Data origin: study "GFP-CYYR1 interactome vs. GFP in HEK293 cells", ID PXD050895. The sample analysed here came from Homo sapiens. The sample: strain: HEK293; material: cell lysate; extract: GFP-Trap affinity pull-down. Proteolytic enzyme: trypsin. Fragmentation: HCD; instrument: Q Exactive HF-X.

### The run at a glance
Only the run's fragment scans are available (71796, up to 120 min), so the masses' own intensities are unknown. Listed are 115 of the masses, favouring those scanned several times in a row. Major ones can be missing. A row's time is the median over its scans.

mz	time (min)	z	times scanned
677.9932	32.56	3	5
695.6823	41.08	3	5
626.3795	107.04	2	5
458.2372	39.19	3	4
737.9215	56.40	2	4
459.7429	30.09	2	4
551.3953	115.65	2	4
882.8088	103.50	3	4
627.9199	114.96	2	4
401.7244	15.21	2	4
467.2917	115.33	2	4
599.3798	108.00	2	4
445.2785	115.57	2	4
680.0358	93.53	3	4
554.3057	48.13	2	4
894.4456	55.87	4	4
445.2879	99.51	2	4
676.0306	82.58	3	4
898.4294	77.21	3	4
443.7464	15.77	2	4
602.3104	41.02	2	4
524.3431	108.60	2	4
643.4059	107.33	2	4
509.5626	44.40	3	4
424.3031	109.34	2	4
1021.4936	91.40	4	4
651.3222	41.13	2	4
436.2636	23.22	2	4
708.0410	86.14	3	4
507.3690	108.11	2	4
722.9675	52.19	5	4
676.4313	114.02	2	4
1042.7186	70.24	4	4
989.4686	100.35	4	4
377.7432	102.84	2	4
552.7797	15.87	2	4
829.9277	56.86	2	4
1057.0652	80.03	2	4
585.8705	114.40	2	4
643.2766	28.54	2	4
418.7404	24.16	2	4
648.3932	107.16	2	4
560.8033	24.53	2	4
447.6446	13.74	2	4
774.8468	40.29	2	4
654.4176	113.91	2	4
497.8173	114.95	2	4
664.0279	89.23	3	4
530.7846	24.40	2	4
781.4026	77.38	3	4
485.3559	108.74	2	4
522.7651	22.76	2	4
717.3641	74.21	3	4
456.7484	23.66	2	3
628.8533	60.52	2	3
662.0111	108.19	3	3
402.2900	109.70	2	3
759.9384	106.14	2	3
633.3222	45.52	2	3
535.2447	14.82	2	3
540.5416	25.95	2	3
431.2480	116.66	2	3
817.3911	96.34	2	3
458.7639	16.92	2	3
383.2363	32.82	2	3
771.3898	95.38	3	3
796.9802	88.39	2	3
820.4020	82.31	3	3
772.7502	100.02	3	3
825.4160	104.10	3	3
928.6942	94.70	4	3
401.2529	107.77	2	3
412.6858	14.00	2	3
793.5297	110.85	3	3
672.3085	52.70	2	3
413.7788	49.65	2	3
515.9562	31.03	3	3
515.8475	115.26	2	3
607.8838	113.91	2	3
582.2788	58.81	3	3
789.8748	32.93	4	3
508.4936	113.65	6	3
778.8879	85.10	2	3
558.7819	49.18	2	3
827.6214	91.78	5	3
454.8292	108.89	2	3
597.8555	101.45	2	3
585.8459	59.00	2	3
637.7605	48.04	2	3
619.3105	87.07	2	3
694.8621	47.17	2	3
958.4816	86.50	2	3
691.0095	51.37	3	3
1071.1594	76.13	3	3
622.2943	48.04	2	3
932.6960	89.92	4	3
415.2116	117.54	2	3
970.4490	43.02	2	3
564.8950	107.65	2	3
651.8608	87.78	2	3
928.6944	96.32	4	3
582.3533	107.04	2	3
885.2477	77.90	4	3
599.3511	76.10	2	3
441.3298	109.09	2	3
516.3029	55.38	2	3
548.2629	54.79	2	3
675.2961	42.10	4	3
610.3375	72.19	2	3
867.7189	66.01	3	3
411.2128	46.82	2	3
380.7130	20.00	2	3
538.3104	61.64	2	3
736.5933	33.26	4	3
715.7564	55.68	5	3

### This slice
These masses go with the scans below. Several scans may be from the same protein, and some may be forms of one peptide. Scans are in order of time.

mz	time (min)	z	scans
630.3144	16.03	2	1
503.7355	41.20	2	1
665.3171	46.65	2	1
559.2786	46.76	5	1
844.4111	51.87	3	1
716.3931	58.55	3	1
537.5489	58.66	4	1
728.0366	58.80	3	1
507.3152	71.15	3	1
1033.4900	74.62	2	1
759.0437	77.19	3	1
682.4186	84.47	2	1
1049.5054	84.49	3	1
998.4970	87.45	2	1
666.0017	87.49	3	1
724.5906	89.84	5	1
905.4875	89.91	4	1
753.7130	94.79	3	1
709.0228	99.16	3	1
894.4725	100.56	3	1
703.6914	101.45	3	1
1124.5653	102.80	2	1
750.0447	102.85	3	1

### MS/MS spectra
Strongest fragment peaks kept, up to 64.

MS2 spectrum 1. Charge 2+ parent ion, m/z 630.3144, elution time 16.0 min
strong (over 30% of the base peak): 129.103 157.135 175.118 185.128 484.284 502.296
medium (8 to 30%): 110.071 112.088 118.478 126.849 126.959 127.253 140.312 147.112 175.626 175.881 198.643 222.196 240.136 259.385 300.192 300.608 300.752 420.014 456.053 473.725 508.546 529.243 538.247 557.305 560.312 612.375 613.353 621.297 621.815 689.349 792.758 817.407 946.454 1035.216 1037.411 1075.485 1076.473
Interpretation: ALEEQEKQER
Conf.: high, 99%
Other possibilities: none
Peaks accounted for:
157.135 a2
175.118 y1
185.128 b2
473.725 y7++
529.243 y8-H2O++
538.247 y8++
560.312 y4
621.297 precursor-H2O++
689.349 y5
817.407 y6
946.454 y7
1075.485 y8

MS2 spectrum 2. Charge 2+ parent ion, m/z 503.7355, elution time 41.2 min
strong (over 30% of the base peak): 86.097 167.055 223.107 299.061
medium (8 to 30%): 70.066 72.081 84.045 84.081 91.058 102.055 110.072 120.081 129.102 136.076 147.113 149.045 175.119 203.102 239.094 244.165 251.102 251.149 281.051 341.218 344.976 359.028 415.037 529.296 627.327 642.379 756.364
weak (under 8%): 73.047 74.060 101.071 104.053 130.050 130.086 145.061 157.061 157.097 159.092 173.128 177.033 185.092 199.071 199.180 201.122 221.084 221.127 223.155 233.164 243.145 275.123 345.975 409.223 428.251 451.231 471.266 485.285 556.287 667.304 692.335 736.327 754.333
Interpretation: SYEAFYAR
Conf.: high, 99%
Other possibilities: none
Peaks accounted for:
84.045 imm E-H2O
102.055 imm E
120.081 imm F
136.076 imm Y
175.119 y1
223.107 a2
251.102 b2
409.223 y3
556.287 y4
627.327 y5
756.364 y6
Further peaks fit a co-eluting peptide: HLAESESLLTSPPK (3+), giving y1 147.113, y2 244.165, b2 251.149, y3 341.218, y4 428.251, b4 451.231, y5 529.296, y6 642.379, b6 667.304, b7 754.333

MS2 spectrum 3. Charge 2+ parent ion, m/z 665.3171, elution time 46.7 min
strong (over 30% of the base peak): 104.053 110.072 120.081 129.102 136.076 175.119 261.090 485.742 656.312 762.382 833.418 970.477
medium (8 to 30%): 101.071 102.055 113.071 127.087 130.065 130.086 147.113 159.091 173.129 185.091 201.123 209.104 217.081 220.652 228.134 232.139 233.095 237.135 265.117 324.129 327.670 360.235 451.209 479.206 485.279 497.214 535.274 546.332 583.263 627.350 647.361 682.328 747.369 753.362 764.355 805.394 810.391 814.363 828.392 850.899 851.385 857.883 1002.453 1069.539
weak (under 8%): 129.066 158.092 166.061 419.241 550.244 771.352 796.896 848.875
Interpretation: EMVHADVELMR
Conf.: high, 99%
Other possibilities: none
Peaks accounted for:
102.055 a1
104.053 imm M
110.072 imm H
158.092 y1-NH3
175.119 y1
209.104 internal-HA
233.095 a2
237.135 internal-VH
261.090 b2
324.129 internal-HAD
419.241 y3
479.206 b4-H2O
485.742 y8++
497.214 b4
535.274 y9++
550.244 b5-H2O
647.361 y5
656.312 precursor-H2O++
762.382 y6
833.418 y7
970.477 y8
1069.539 y9

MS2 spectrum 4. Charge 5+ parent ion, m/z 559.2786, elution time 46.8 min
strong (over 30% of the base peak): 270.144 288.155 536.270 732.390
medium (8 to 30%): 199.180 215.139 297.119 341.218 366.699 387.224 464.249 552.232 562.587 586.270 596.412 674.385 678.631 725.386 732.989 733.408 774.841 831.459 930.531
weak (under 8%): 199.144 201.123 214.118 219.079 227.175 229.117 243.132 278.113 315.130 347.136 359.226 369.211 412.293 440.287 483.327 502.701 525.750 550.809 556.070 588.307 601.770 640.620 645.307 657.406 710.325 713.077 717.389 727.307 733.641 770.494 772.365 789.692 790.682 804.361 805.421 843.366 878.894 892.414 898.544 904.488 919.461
Interpretation: KAIIGLYNYAHEMTHGASDREYPR
Conf.: fairly high, 90%
Other possibilities: none
Peaks accounted for:
483.327 b5
525.750 y9++
562.587 y14+++
586.270 y15+++
596.412 b6
640.620 y16+++
678.631 y17+++
710.325 y12++
732.989 y18+++
774.841 y13++
789.692 y20+++
843.366 y14++
878.894 y15++
Further peaks fit a co-eluting peptide: STVVPVPYEK (2+), giving b3 288.155, b4 387.224, y4 536.270, y6 732.390, y7 831.459, y8 930.531

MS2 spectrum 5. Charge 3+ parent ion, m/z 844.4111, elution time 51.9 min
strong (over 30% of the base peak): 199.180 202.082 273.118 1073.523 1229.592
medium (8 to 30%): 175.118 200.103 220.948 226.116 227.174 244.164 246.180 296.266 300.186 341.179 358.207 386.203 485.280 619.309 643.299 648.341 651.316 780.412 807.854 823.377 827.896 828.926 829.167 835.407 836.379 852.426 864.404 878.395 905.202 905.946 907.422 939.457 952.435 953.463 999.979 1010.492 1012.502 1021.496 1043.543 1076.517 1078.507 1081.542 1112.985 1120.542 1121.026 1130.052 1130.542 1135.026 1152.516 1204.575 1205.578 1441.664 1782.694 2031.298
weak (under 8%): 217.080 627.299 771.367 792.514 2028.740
Interpretation: SNAIFGMGVLAEHGGHPAQEHFPK
Conf.: fairly high, 90%
Other possibilities: none
Peaks accounted for:
202.082 b2
244.164 y2
273.118 b3
358.207 a4
386.203 b4
771.367 y14++
827.896 y15++
905.946 y17++
953.463 y8
999.979 y19++
1043.543 b11-H2O
1073.523 y20++
1130.052 y21++
1130.542 y10-NH3
1204.575 y11
1205.578 y11 isotope
1441.664 b15

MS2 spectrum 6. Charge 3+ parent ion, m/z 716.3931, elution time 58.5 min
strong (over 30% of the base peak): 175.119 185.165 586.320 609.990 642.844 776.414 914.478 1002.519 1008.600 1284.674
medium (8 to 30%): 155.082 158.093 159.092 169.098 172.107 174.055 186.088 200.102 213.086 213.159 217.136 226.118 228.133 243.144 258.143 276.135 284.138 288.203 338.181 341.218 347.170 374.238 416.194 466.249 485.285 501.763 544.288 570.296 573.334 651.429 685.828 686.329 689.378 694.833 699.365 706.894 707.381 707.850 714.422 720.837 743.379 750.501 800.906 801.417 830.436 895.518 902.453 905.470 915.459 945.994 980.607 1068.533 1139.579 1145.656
Interpretation: GRVPVLSWIHPESQATITR
Conf.: fairly high, 90%
Other possibilities: none
Peaks accounted for:
158.093 y1-NH3
159.092 imm W
175.119 y1
501.763 y9++
570.296 y10++
573.334 b10++
776.414 y7
895.518 b8
905.470 y8
980.607 a9
1002.519 y9
1008.600 b9
1139.579 y10
1145.656 b10

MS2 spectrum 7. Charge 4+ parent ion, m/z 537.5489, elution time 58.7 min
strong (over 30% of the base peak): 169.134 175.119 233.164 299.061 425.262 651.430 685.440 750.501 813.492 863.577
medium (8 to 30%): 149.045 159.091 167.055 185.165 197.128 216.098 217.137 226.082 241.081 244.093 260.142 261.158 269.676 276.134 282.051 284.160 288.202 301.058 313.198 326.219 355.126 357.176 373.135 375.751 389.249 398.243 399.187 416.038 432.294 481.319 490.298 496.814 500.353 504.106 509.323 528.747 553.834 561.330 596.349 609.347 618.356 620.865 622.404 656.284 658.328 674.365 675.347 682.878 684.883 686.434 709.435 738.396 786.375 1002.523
Interpretation: GRVPVLSWIHPESQATITR
Conf.: fairly high, 90%
Other possibilities: none
Peaks accounted for:
159.091 imm W
175.119 y1
313.198 b3
389.249 y3
490.298 y4
509.323 b5
561.330 y5
622.404 b6
709.435 b7
1002.523 y9
Further peaks fit a co-eluting peptide: MKPVSDQEENELVILHLR (4+), giving b2 260.142, y2 288.202, y3 425.262, y5 651.430, y6 750.501, y7 863.577

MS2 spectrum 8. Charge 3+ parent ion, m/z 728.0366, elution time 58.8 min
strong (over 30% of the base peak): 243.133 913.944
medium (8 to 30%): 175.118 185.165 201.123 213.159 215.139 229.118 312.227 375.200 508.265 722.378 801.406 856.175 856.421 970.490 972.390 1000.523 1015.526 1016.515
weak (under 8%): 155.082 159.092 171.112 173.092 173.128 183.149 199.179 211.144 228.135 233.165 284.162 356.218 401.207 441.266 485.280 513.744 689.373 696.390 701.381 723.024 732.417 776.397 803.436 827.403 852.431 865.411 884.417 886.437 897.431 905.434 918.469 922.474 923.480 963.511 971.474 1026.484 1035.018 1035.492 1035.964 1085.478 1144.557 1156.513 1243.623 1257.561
Interpretation: LEIPGSRLEQEEPLTDAER
Conf.: fairly high, 90%
Other possibilities: none
Peaks accounted for:
155.082 internal-PG
175.118 y1
183.149 internal-IP-CO
211.144 internal-IP
215.139 a2
243.133 b2
356.218 b3
375.200 y3
401.207 y7++
801.406 y7
856.421 y15-H2O++
865.411 y15++
905.434 y16-NH3++
913.944 y16++
970.490 y17++
1026.484 y18-NH3++
1035.018 y18++

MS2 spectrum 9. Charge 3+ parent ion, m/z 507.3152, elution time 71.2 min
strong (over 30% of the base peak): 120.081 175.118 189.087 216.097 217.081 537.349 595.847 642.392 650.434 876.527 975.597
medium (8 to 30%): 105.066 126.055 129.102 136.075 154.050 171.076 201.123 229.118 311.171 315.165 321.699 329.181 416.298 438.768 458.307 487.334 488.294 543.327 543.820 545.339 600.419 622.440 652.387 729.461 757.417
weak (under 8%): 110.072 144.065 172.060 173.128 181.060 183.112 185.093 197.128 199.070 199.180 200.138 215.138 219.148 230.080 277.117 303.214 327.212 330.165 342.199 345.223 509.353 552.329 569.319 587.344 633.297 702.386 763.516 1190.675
Interpretation: RLGPLLLDPSLAVR
Conf.: high, 99%
Other possibilities: none
Peaks accounted for:
175.118 y1
321.699 y6++
327.212 b3
342.199 internal-LLD
345.223 y3
458.307 y4
509.353 a5
537.349 b5
545.339 y5
622.440 a6
642.392 y6
650.434 b6
757.417 y7
763.516 b7
975.597 b9
Further peaks fit a co-eluting peptide: SEISQVFEIALKR (3+), giving b2 217.081, y2 303.214, b3 330.165, y3 416.298, y4 487.334, y5 600.419, y6 729.461, y7 876.527

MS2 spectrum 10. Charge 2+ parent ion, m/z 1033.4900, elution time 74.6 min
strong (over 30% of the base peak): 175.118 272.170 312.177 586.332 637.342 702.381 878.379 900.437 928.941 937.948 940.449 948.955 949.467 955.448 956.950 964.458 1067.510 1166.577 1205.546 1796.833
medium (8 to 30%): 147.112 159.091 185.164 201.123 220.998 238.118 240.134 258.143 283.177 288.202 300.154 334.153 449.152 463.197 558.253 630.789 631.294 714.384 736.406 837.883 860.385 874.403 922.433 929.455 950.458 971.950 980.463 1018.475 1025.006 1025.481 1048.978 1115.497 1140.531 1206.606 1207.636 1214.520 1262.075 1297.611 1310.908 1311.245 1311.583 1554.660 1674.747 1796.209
Interpretation: unidentified

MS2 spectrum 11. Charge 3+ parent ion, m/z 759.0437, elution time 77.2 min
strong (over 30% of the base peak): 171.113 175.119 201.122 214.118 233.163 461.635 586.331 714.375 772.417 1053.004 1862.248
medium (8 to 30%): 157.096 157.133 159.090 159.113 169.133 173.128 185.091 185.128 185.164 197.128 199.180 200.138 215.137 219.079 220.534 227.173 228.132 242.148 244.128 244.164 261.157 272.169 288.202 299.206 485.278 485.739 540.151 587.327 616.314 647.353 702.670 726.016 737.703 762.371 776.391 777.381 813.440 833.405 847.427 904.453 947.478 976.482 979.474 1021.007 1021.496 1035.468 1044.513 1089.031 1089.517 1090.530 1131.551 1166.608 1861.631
Compared with scan 3, this peptide measures about 945.49 Da heavier. Recurring here: scan 3's y1, y5, y6, y7 and y8++.
Interpretation: VAFDELVREM[Oxidation]VHADVELMR
Conf.: fairly high, 90%
Other possibilities: none
Peaks accounted for:
171.113 b2
175.119 y1
485.739 y8++
647.353 y5
726.016 y18+++
762.371 y6
833.405 y7
947.478 y16-CH4SO++
976.482 b17-H2O++
979.474 y16++
1021.007 y17-CH4SO++
1044.513 y17-NH3++
1053.004 y17++

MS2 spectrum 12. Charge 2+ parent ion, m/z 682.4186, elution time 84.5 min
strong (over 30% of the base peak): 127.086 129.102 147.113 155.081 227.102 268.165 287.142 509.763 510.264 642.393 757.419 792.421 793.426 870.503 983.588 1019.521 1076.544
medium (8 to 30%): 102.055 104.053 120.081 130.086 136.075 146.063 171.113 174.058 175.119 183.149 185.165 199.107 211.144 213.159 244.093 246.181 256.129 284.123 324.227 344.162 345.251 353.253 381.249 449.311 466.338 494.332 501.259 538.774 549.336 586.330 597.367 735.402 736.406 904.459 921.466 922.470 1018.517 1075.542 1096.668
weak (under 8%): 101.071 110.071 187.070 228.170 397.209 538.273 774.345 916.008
Against scan 9, this peptide measures about 156.10 Da lighter. Recurring here: that scan's y1, y6 and y7. Shifted by that mass: scan 9's b3 to 171.113 (b2 here), b5 to 381.249 (b4 here), b6 to 494.332 (b5 here).
Interpretation: LGPLLLDPSLAVR
Conf.: high, 99%
Other possibilities: none
Peaks accounted for:
171.113 b2
175.119 y1
268.165 b3
324.227 internal-PLL
353.253 a4
381.249 b4
466.338 a5
494.332 b5
597.367 y11++
642.393 y6
757.419 y7
870.503 y8
983.588 y9
1096.668 y10

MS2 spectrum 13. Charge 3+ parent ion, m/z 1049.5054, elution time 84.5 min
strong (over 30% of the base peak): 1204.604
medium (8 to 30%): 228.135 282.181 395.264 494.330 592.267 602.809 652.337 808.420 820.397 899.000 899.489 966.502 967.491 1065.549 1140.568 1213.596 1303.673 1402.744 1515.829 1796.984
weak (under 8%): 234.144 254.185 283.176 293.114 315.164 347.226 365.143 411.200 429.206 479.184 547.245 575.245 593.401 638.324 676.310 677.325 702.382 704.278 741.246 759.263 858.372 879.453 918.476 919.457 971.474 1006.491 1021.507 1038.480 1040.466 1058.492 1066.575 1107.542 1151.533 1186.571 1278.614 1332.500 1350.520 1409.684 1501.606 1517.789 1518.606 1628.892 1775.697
Interpretation: INSNYEFCDTYPAIIVVPTSVKDDDLSK
Conf.: fairly high, 90%
Other possibilities: none
Peaks accounted for:
228.135 b2
234.144 y2
282.181 internal-PAI
315.164 b3
347.226 y3
365.143 internal-SNY
395.264 internal-PAII
411.200 b4-H2O
429.206 b4
479.184 internal-NSNY
494.330 internal-PAIIV
575.245 b5-NH3
592.267 b5
593.401 internal-PAIIVV
602.809 y11++
652.337 y12++
704.278 b6-NH3
820.397 y7
899.000 y17++
919.457 y8
1006.491 y9
1107.542 y10
1186.571 y11-H2O
1204.604 y11
1213.596 y22++
1303.673 y12
1332.500 b11-H2O
1350.520 b11
1402.744 y13
1501.606 b13-NH3
1515.829 y14
1518.606 b13
1628.892 y15
1796.984 y17

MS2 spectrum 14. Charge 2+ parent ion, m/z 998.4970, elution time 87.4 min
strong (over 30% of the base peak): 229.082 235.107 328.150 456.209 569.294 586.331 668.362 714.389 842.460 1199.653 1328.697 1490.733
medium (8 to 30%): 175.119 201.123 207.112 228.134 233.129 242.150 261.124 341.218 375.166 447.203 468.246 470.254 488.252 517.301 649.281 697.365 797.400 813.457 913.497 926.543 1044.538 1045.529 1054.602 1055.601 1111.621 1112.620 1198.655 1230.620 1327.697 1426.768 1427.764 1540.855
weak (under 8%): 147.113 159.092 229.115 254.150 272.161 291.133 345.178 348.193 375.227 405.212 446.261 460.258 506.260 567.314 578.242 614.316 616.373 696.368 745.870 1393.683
Interpretation: SFIGTPYWMAPEVAAVEK
Conf.: high, 99%
Other possibilities: none
Peaks accounted for:
147.113 y1
159.092 imm W
207.112 a2
235.107 b2
242.150 internal-VAA
254.150 internal-IGT-H2O
272.161 internal-IGT
341.218 internal-VAAV
348.193 b3
375.227 y3
405.212 b4
446.261 y4
447.203 internal-PYW
468.246 internal-PEVAA
488.252 b5-H2O
506.260 b5
517.301 y5
567.314 internal-PEVAAV
578.242 internal-PYWM
649.281 internal-PYWMA
745.870 y13++
842.460 y8
913.497 y9
1044.538 y10
1230.620 y11
1393.683 y12
1490.733 y13

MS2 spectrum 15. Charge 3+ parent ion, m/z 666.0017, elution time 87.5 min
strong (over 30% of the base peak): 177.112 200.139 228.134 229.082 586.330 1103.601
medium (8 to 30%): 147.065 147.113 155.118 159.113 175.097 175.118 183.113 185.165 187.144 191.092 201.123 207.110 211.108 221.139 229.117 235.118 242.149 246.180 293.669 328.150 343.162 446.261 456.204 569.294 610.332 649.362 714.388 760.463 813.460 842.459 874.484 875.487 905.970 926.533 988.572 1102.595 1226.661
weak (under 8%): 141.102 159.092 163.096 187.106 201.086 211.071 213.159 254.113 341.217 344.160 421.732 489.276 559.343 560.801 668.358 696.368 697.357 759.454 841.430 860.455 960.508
Same neutral mass as scan 14, in a different charge state and at about the same time. Recurring here: that scan's y1, y4 and y8.
Interpretation: SFIGTPYWMAPEVAAVEK
Conf.: low, 55%
Other possibilities: anything else [low, 45%]
Peaks accounted for:
147.113 y1
159.092 imm W
207.110 a2
421.732 y8++
446.261 y4
697.357 y12++
842.459 y8
Further peaks fit a co-eluting peptide: NLDLDSIIAEVK (2+), giving b2 228.134, y2 246.180, b3 343.162, y5 559.343, y8 874.484, y10 1102.595

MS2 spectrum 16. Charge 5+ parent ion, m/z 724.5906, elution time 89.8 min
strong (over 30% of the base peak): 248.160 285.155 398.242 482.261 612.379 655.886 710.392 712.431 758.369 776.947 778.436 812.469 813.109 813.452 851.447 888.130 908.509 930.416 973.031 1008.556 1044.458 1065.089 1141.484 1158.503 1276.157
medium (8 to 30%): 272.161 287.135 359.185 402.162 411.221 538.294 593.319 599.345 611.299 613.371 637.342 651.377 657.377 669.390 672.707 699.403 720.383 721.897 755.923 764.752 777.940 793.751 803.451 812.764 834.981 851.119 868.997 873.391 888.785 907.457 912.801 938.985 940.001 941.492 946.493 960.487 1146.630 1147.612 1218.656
Interpretation: NVALITGITGQDGSYLAEFLLEKGYEVHGIVRR
Conf.: high, 99%
Other possibilities: none
Peaks accounted for:
272.161 internal-ITG
285.155 b3
287.135 internal-TGQ
398.242 b4
402.162 internal-TGQD
593.319 y10++
612.379 b6
651.377 b7-H2O
657.377 y11++
669.390 b7
672.707 y17+++
710.392 y18+++
721.897 y12++
764.752 y19+++
778.436 y13++
793.751 y20+++
812.764 y21+++
834.981 y14++
851.119 y22+++
851.447 y22+++ isotope
908.509 y15++
912.801 y24+++
946.493 y25+++
973.031 y16++
1008.556 y17++
1065.089 y18++
1146.630 y19++
1218.656 y21++
1276.157 y22++
Further peaks fit a co-eluting peptide: KQEIIKVTEQLIEAINNGDFEAYTK (4+), giving y2 248.160, y3 411.221, y4 482.261, y5 611.299, y6 758.369, y7 873.391, y8 930.416, y9 1044.458, y10 1158.503

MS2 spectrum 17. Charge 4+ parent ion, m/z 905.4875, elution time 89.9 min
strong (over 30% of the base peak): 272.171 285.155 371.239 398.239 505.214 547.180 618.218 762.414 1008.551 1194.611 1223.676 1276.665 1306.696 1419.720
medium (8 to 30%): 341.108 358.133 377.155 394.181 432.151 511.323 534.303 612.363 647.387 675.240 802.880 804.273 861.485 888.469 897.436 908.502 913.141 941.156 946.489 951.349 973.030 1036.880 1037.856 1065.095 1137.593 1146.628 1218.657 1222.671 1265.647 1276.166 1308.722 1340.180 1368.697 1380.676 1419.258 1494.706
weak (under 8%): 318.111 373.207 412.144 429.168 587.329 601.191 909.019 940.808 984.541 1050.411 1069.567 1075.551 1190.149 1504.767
The same neutral mass as scan 16, at another charge and at about the same time. Recurring here: that scan's y15++, y16++, y17++, y18++, y19++, y21++, y22++ and y25+++.
Interpretation: NVALITGITGQDGSYLAEFLLEKGYEVHGIVRR
Conf.: fairly high, 90%
Other possibilities: none
Peaks accounted for:
285.155 b3
358.133 internal-GQDG
373.207 internal-TGIT
398.239 b4
511.323 b5
612.363 b6
908.502 y15++
946.489 y25+++
973.030 y16++
1008.551 y17++
1036.880 y28+++
1065.095 y18++
1146.628 y19++
1190.149 y20++
1218.657 y21++
1276.166 y22++
1276.665 y22++ isotope
1340.180 y23++
1368.697 y24++
1419.258 y25++

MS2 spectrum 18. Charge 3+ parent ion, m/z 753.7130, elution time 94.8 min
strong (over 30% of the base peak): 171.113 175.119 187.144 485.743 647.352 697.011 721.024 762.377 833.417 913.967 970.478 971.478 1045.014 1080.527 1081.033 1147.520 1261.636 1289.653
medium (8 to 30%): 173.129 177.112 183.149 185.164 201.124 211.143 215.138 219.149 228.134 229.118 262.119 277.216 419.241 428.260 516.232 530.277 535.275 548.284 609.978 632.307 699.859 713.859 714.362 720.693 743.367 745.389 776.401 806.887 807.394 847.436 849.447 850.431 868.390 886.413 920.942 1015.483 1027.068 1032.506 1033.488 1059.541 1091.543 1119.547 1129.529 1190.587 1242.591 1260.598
Compared with scan 11, this peptide measures about 15.99 Da lighter. Shared peaks include that scan's b2, y1, y5, y6, y7 and y8++. Shifted by that mass, divided by the ion's charge: that scan's y16++ to 971.478, y17++ to 1045.014, y18+++ to 720.693.
Interpretation: VAFDELVREMVHADVELMR
Conf.: high, 99%
Other possibilities: none
Peaks accounted for:
171.113 b2
175.119 y1
201.124 internal-VE-CO
229.118 internal-VE
419.241 y3
485.743 y8++
530.277 b9++
535.275 y9++
548.284 y4
647.352 y5
697.011 y17+++
713.859 b12++
714.362 b12++ isotope
720.693 y18+++
721.024 y18+++ isotope
743.367 y12++
762.377 y6
806.887 b14++
807.394 b14++ isotope
833.417 y7
849.447 y14++
913.967 y15++
920.942 b16++
970.478 y8
971.478 y16++
1045.014 y17++
1059.541 b9
1080.527 y18++
1081.033 y18++ isotope
1190.587 b10
1289.653 b11

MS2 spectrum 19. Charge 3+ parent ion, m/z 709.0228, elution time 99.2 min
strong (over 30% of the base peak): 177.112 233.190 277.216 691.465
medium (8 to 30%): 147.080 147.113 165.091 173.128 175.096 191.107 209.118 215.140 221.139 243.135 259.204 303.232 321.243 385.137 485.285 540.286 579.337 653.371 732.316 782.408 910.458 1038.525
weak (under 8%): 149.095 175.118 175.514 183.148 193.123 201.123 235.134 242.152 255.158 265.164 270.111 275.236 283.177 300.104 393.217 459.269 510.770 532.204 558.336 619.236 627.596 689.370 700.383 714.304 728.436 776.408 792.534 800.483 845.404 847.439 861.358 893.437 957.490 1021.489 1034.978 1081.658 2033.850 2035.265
Interpretation: LEPGDDFSLIQQEIFM[Oxidation]VK
Conf.: high, 99%
Other possibilities: none
Peaks accounted for:
147.113 y1
215.140 a2
243.135 b2
393.217 y3
510.770 y8-H2O++
540.286 y4
653.371 y5
782.408 y6
861.358 b8
893.437 y15++
910.458 y7
1021.489 y8-NH3
1038.525 y8

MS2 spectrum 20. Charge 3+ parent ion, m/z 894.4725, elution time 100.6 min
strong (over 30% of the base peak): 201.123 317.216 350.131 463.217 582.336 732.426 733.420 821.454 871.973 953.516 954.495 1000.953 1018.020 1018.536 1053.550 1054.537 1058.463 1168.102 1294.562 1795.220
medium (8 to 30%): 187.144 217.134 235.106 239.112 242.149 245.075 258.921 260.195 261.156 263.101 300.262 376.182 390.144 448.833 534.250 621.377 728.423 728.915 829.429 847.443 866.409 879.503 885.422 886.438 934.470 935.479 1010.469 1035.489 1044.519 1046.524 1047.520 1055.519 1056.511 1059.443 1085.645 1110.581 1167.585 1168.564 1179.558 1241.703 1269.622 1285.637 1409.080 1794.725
Interpretation: ISFDLAEYTADVDGVGTLRLLDAVK
Conf.: fairly high, 90%
Other possibilities: none
Peaks accounted for:
201.123 b2
317.216 y3
350.131 internal-SFD
376.182 internal-FDL
463.217 b4
621.377 y12++
728.423 y14++
821.454 y16++
871.973 y17++
953.516 y18++
1018.020 y19++
1053.550 y20++
1085.645 y10
1167.585 y22++

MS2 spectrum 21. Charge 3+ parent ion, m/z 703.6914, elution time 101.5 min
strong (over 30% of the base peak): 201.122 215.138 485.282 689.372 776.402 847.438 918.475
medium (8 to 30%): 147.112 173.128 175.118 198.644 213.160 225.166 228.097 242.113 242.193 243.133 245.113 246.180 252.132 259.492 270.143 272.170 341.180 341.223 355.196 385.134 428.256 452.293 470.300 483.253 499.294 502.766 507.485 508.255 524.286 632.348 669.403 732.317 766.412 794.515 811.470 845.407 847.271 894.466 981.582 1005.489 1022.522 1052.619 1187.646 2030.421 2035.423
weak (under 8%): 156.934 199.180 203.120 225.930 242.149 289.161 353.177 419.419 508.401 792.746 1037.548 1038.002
Against scan 19, the neutral mass is about 15.99 Da lighter. The peaks in common include scan 19's b2 and y1. Shifted by that mass: scan 19's y4 to 524.286, y6 to 766.412, y7 to 894.466, y8 to 1022.522.
Interpretation: LEPGDDFSLIQQEIFMVK
Conf.: fairly high, 90%
Other possibilities: none
Peaks accounted for:
147.112 y1
215.138 a2
243.133 b2
246.180 y2
502.766 y8-H2O++
524.286 y4
766.412 y6
894.466 y7
1005.489 y8-NH3
1022.522 y8

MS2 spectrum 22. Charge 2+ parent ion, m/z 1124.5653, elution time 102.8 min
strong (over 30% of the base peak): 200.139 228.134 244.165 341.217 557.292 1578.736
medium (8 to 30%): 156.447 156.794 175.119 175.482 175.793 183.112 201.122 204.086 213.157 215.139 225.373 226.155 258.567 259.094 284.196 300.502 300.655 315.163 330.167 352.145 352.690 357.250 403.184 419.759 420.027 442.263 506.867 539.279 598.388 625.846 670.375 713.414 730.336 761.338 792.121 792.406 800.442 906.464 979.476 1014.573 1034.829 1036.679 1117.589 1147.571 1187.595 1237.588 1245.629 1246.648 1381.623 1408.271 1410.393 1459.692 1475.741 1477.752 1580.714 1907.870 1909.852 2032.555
Interpretation: NLITDICTEQCTLSDQLLPK
Conf.: high, 99%
Other possibilities: none
Peaks accounted for:
183.112 internal-LS-H2O
200.139 a2
201.122 internal-LS
215.139 internal-IT
226.155 y2-H2O
228.134 b2
244.165 y2
330.167 internal-ITD
341.217 b3
357.250 y3
442.263 b4
539.279 b5-H2O
557.292 b5
598.388 y5
670.375 b6
713.414 y6
800.442 y7
1014.573 y9
1117.589 y10
1245.629 y11
1475.741 y13
1578.736 y14

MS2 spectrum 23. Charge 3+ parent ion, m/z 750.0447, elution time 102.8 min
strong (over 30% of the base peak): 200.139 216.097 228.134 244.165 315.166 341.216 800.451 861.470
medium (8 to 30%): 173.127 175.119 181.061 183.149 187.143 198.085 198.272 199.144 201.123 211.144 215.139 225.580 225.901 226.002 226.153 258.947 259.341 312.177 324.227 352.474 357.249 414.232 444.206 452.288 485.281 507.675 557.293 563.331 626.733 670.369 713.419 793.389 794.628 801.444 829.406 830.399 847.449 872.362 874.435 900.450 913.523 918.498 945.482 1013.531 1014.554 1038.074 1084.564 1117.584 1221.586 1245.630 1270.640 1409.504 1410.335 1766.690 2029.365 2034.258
The same neutral mass as scan 22, in a different charge state and at about the same time. The peaks in common include scan 22's b5, b6, y2, y3, y6, y7, y10 and y11.
Interpretation: NLITDICTEQCTLSDQLLPK
Conf.: high, 99%
Other possibilities: none
Peaks accounted for:
200.139 a2
226.153 y2-H2O
228.134 b2
244.165 y2
324.227 internal-LLP
341.216 b3
357.249 y3
444.206 internal-LSDQ
452.288 internal-QLLP
557.293 b5
670.369 b6
713.419 y6
800.451 y7
874.435 b8
913.523 y8
1117.584 y10
1245.630 y11

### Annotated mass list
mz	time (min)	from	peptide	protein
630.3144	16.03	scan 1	ALEEQEKQER	ARL13B
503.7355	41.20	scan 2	SYEAFYAR	TANC1
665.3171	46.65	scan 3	EMVHADVELMR	GMDS
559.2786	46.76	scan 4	KAIIGLYNYAHEMTHGASDREYPR	NCKAP1
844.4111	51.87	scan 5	SNAIFGMGVLAEHGGHPAQEHFPK	IPO4
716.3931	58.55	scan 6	GRVPVLSWIHPESQATITR	MTMR1
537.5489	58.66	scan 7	GRVPVLSWIHPESQATITR	MTMR1
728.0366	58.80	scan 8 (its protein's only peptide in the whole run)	LEIPGSRLEQEEPLTDAER	TJAP1 (rests on one peptide)
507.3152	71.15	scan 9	RLGPLLLDPSLAVR	HEATR3
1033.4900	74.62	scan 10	unknown	-
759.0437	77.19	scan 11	VAFDELVREM[Oxidation]VHADVELMR	GMDS
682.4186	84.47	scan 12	LGPLLLDPSLAVR	HEATR3
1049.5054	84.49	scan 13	INSNYEFCDTYPAIIVVPTSVKDDDLSK	MTMR1
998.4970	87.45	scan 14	SFIGTPYWMAPEVAAVEK	MAP4K5
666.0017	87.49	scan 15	SFIGTPYWMAPEVAAVEK (uncertain)	MAP4K5, if the peptide is right
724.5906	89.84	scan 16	NVALITGITGQDGSYLAEFLLEKGYEVHGIVRR	GMDS
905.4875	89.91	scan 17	NVALITGITGQDGSYLAEFLLEKGYEVHGIVRR	GMDS
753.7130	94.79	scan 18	VAFDELVREMVHADVELMR	GMDS
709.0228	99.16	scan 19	LEPGDDFSLIQQEIFM[Oxidation]VK	MAP4K5
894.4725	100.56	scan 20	ISFDLAEYTADVDGVGTLRLLDAVK	GMDS
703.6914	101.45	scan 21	LEPGDDFSLIQQEIFMVK	MAP4K5
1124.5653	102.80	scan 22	NLITDICTEQCTLSDQLLPK	NCKAP1
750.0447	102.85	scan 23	NLITDICTEQCTLSDQLLPK	NCKAP1

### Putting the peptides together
- Scans 3, 11, 16, 17, 18 and 20: 4 peptides of GDP-mannose 4,6 dehydratase (GMDS, O60547). These scans cover residues 24-56, 116-140 and 349-367 of its 372 residues.
- Scans 4, 22 and 23: 2 peptides of Nck-associated protein 1 (NCKAP1, Q9Y2A7). These scans cover residues 154-177 and 612-631 of its 1128 residues.
- Scans 6, 7 and 13: 2 peptides of Phosphatidylinositol-3-phosphate phosphatase MTMR1 (MTMR1, Q13613). These scans cover residues 251-278 and 286-304 of its 665 residues.
- Scans 9 and 12: 2 peptides of HEAT repeat-containing protein 3 (HEATR3, Q7Z4Q2). These scans cover residues 83-96 of its 680 residues.
- Scans 14, 19 and 21: 2 peptides of Mitogen-activated protein kinase kinase kinase kinase 5 (MAP4K5, Q9Y4K4). These scans cover residues 53-70 and 174-191 of its 846 residues. Scan 15 may belong here too.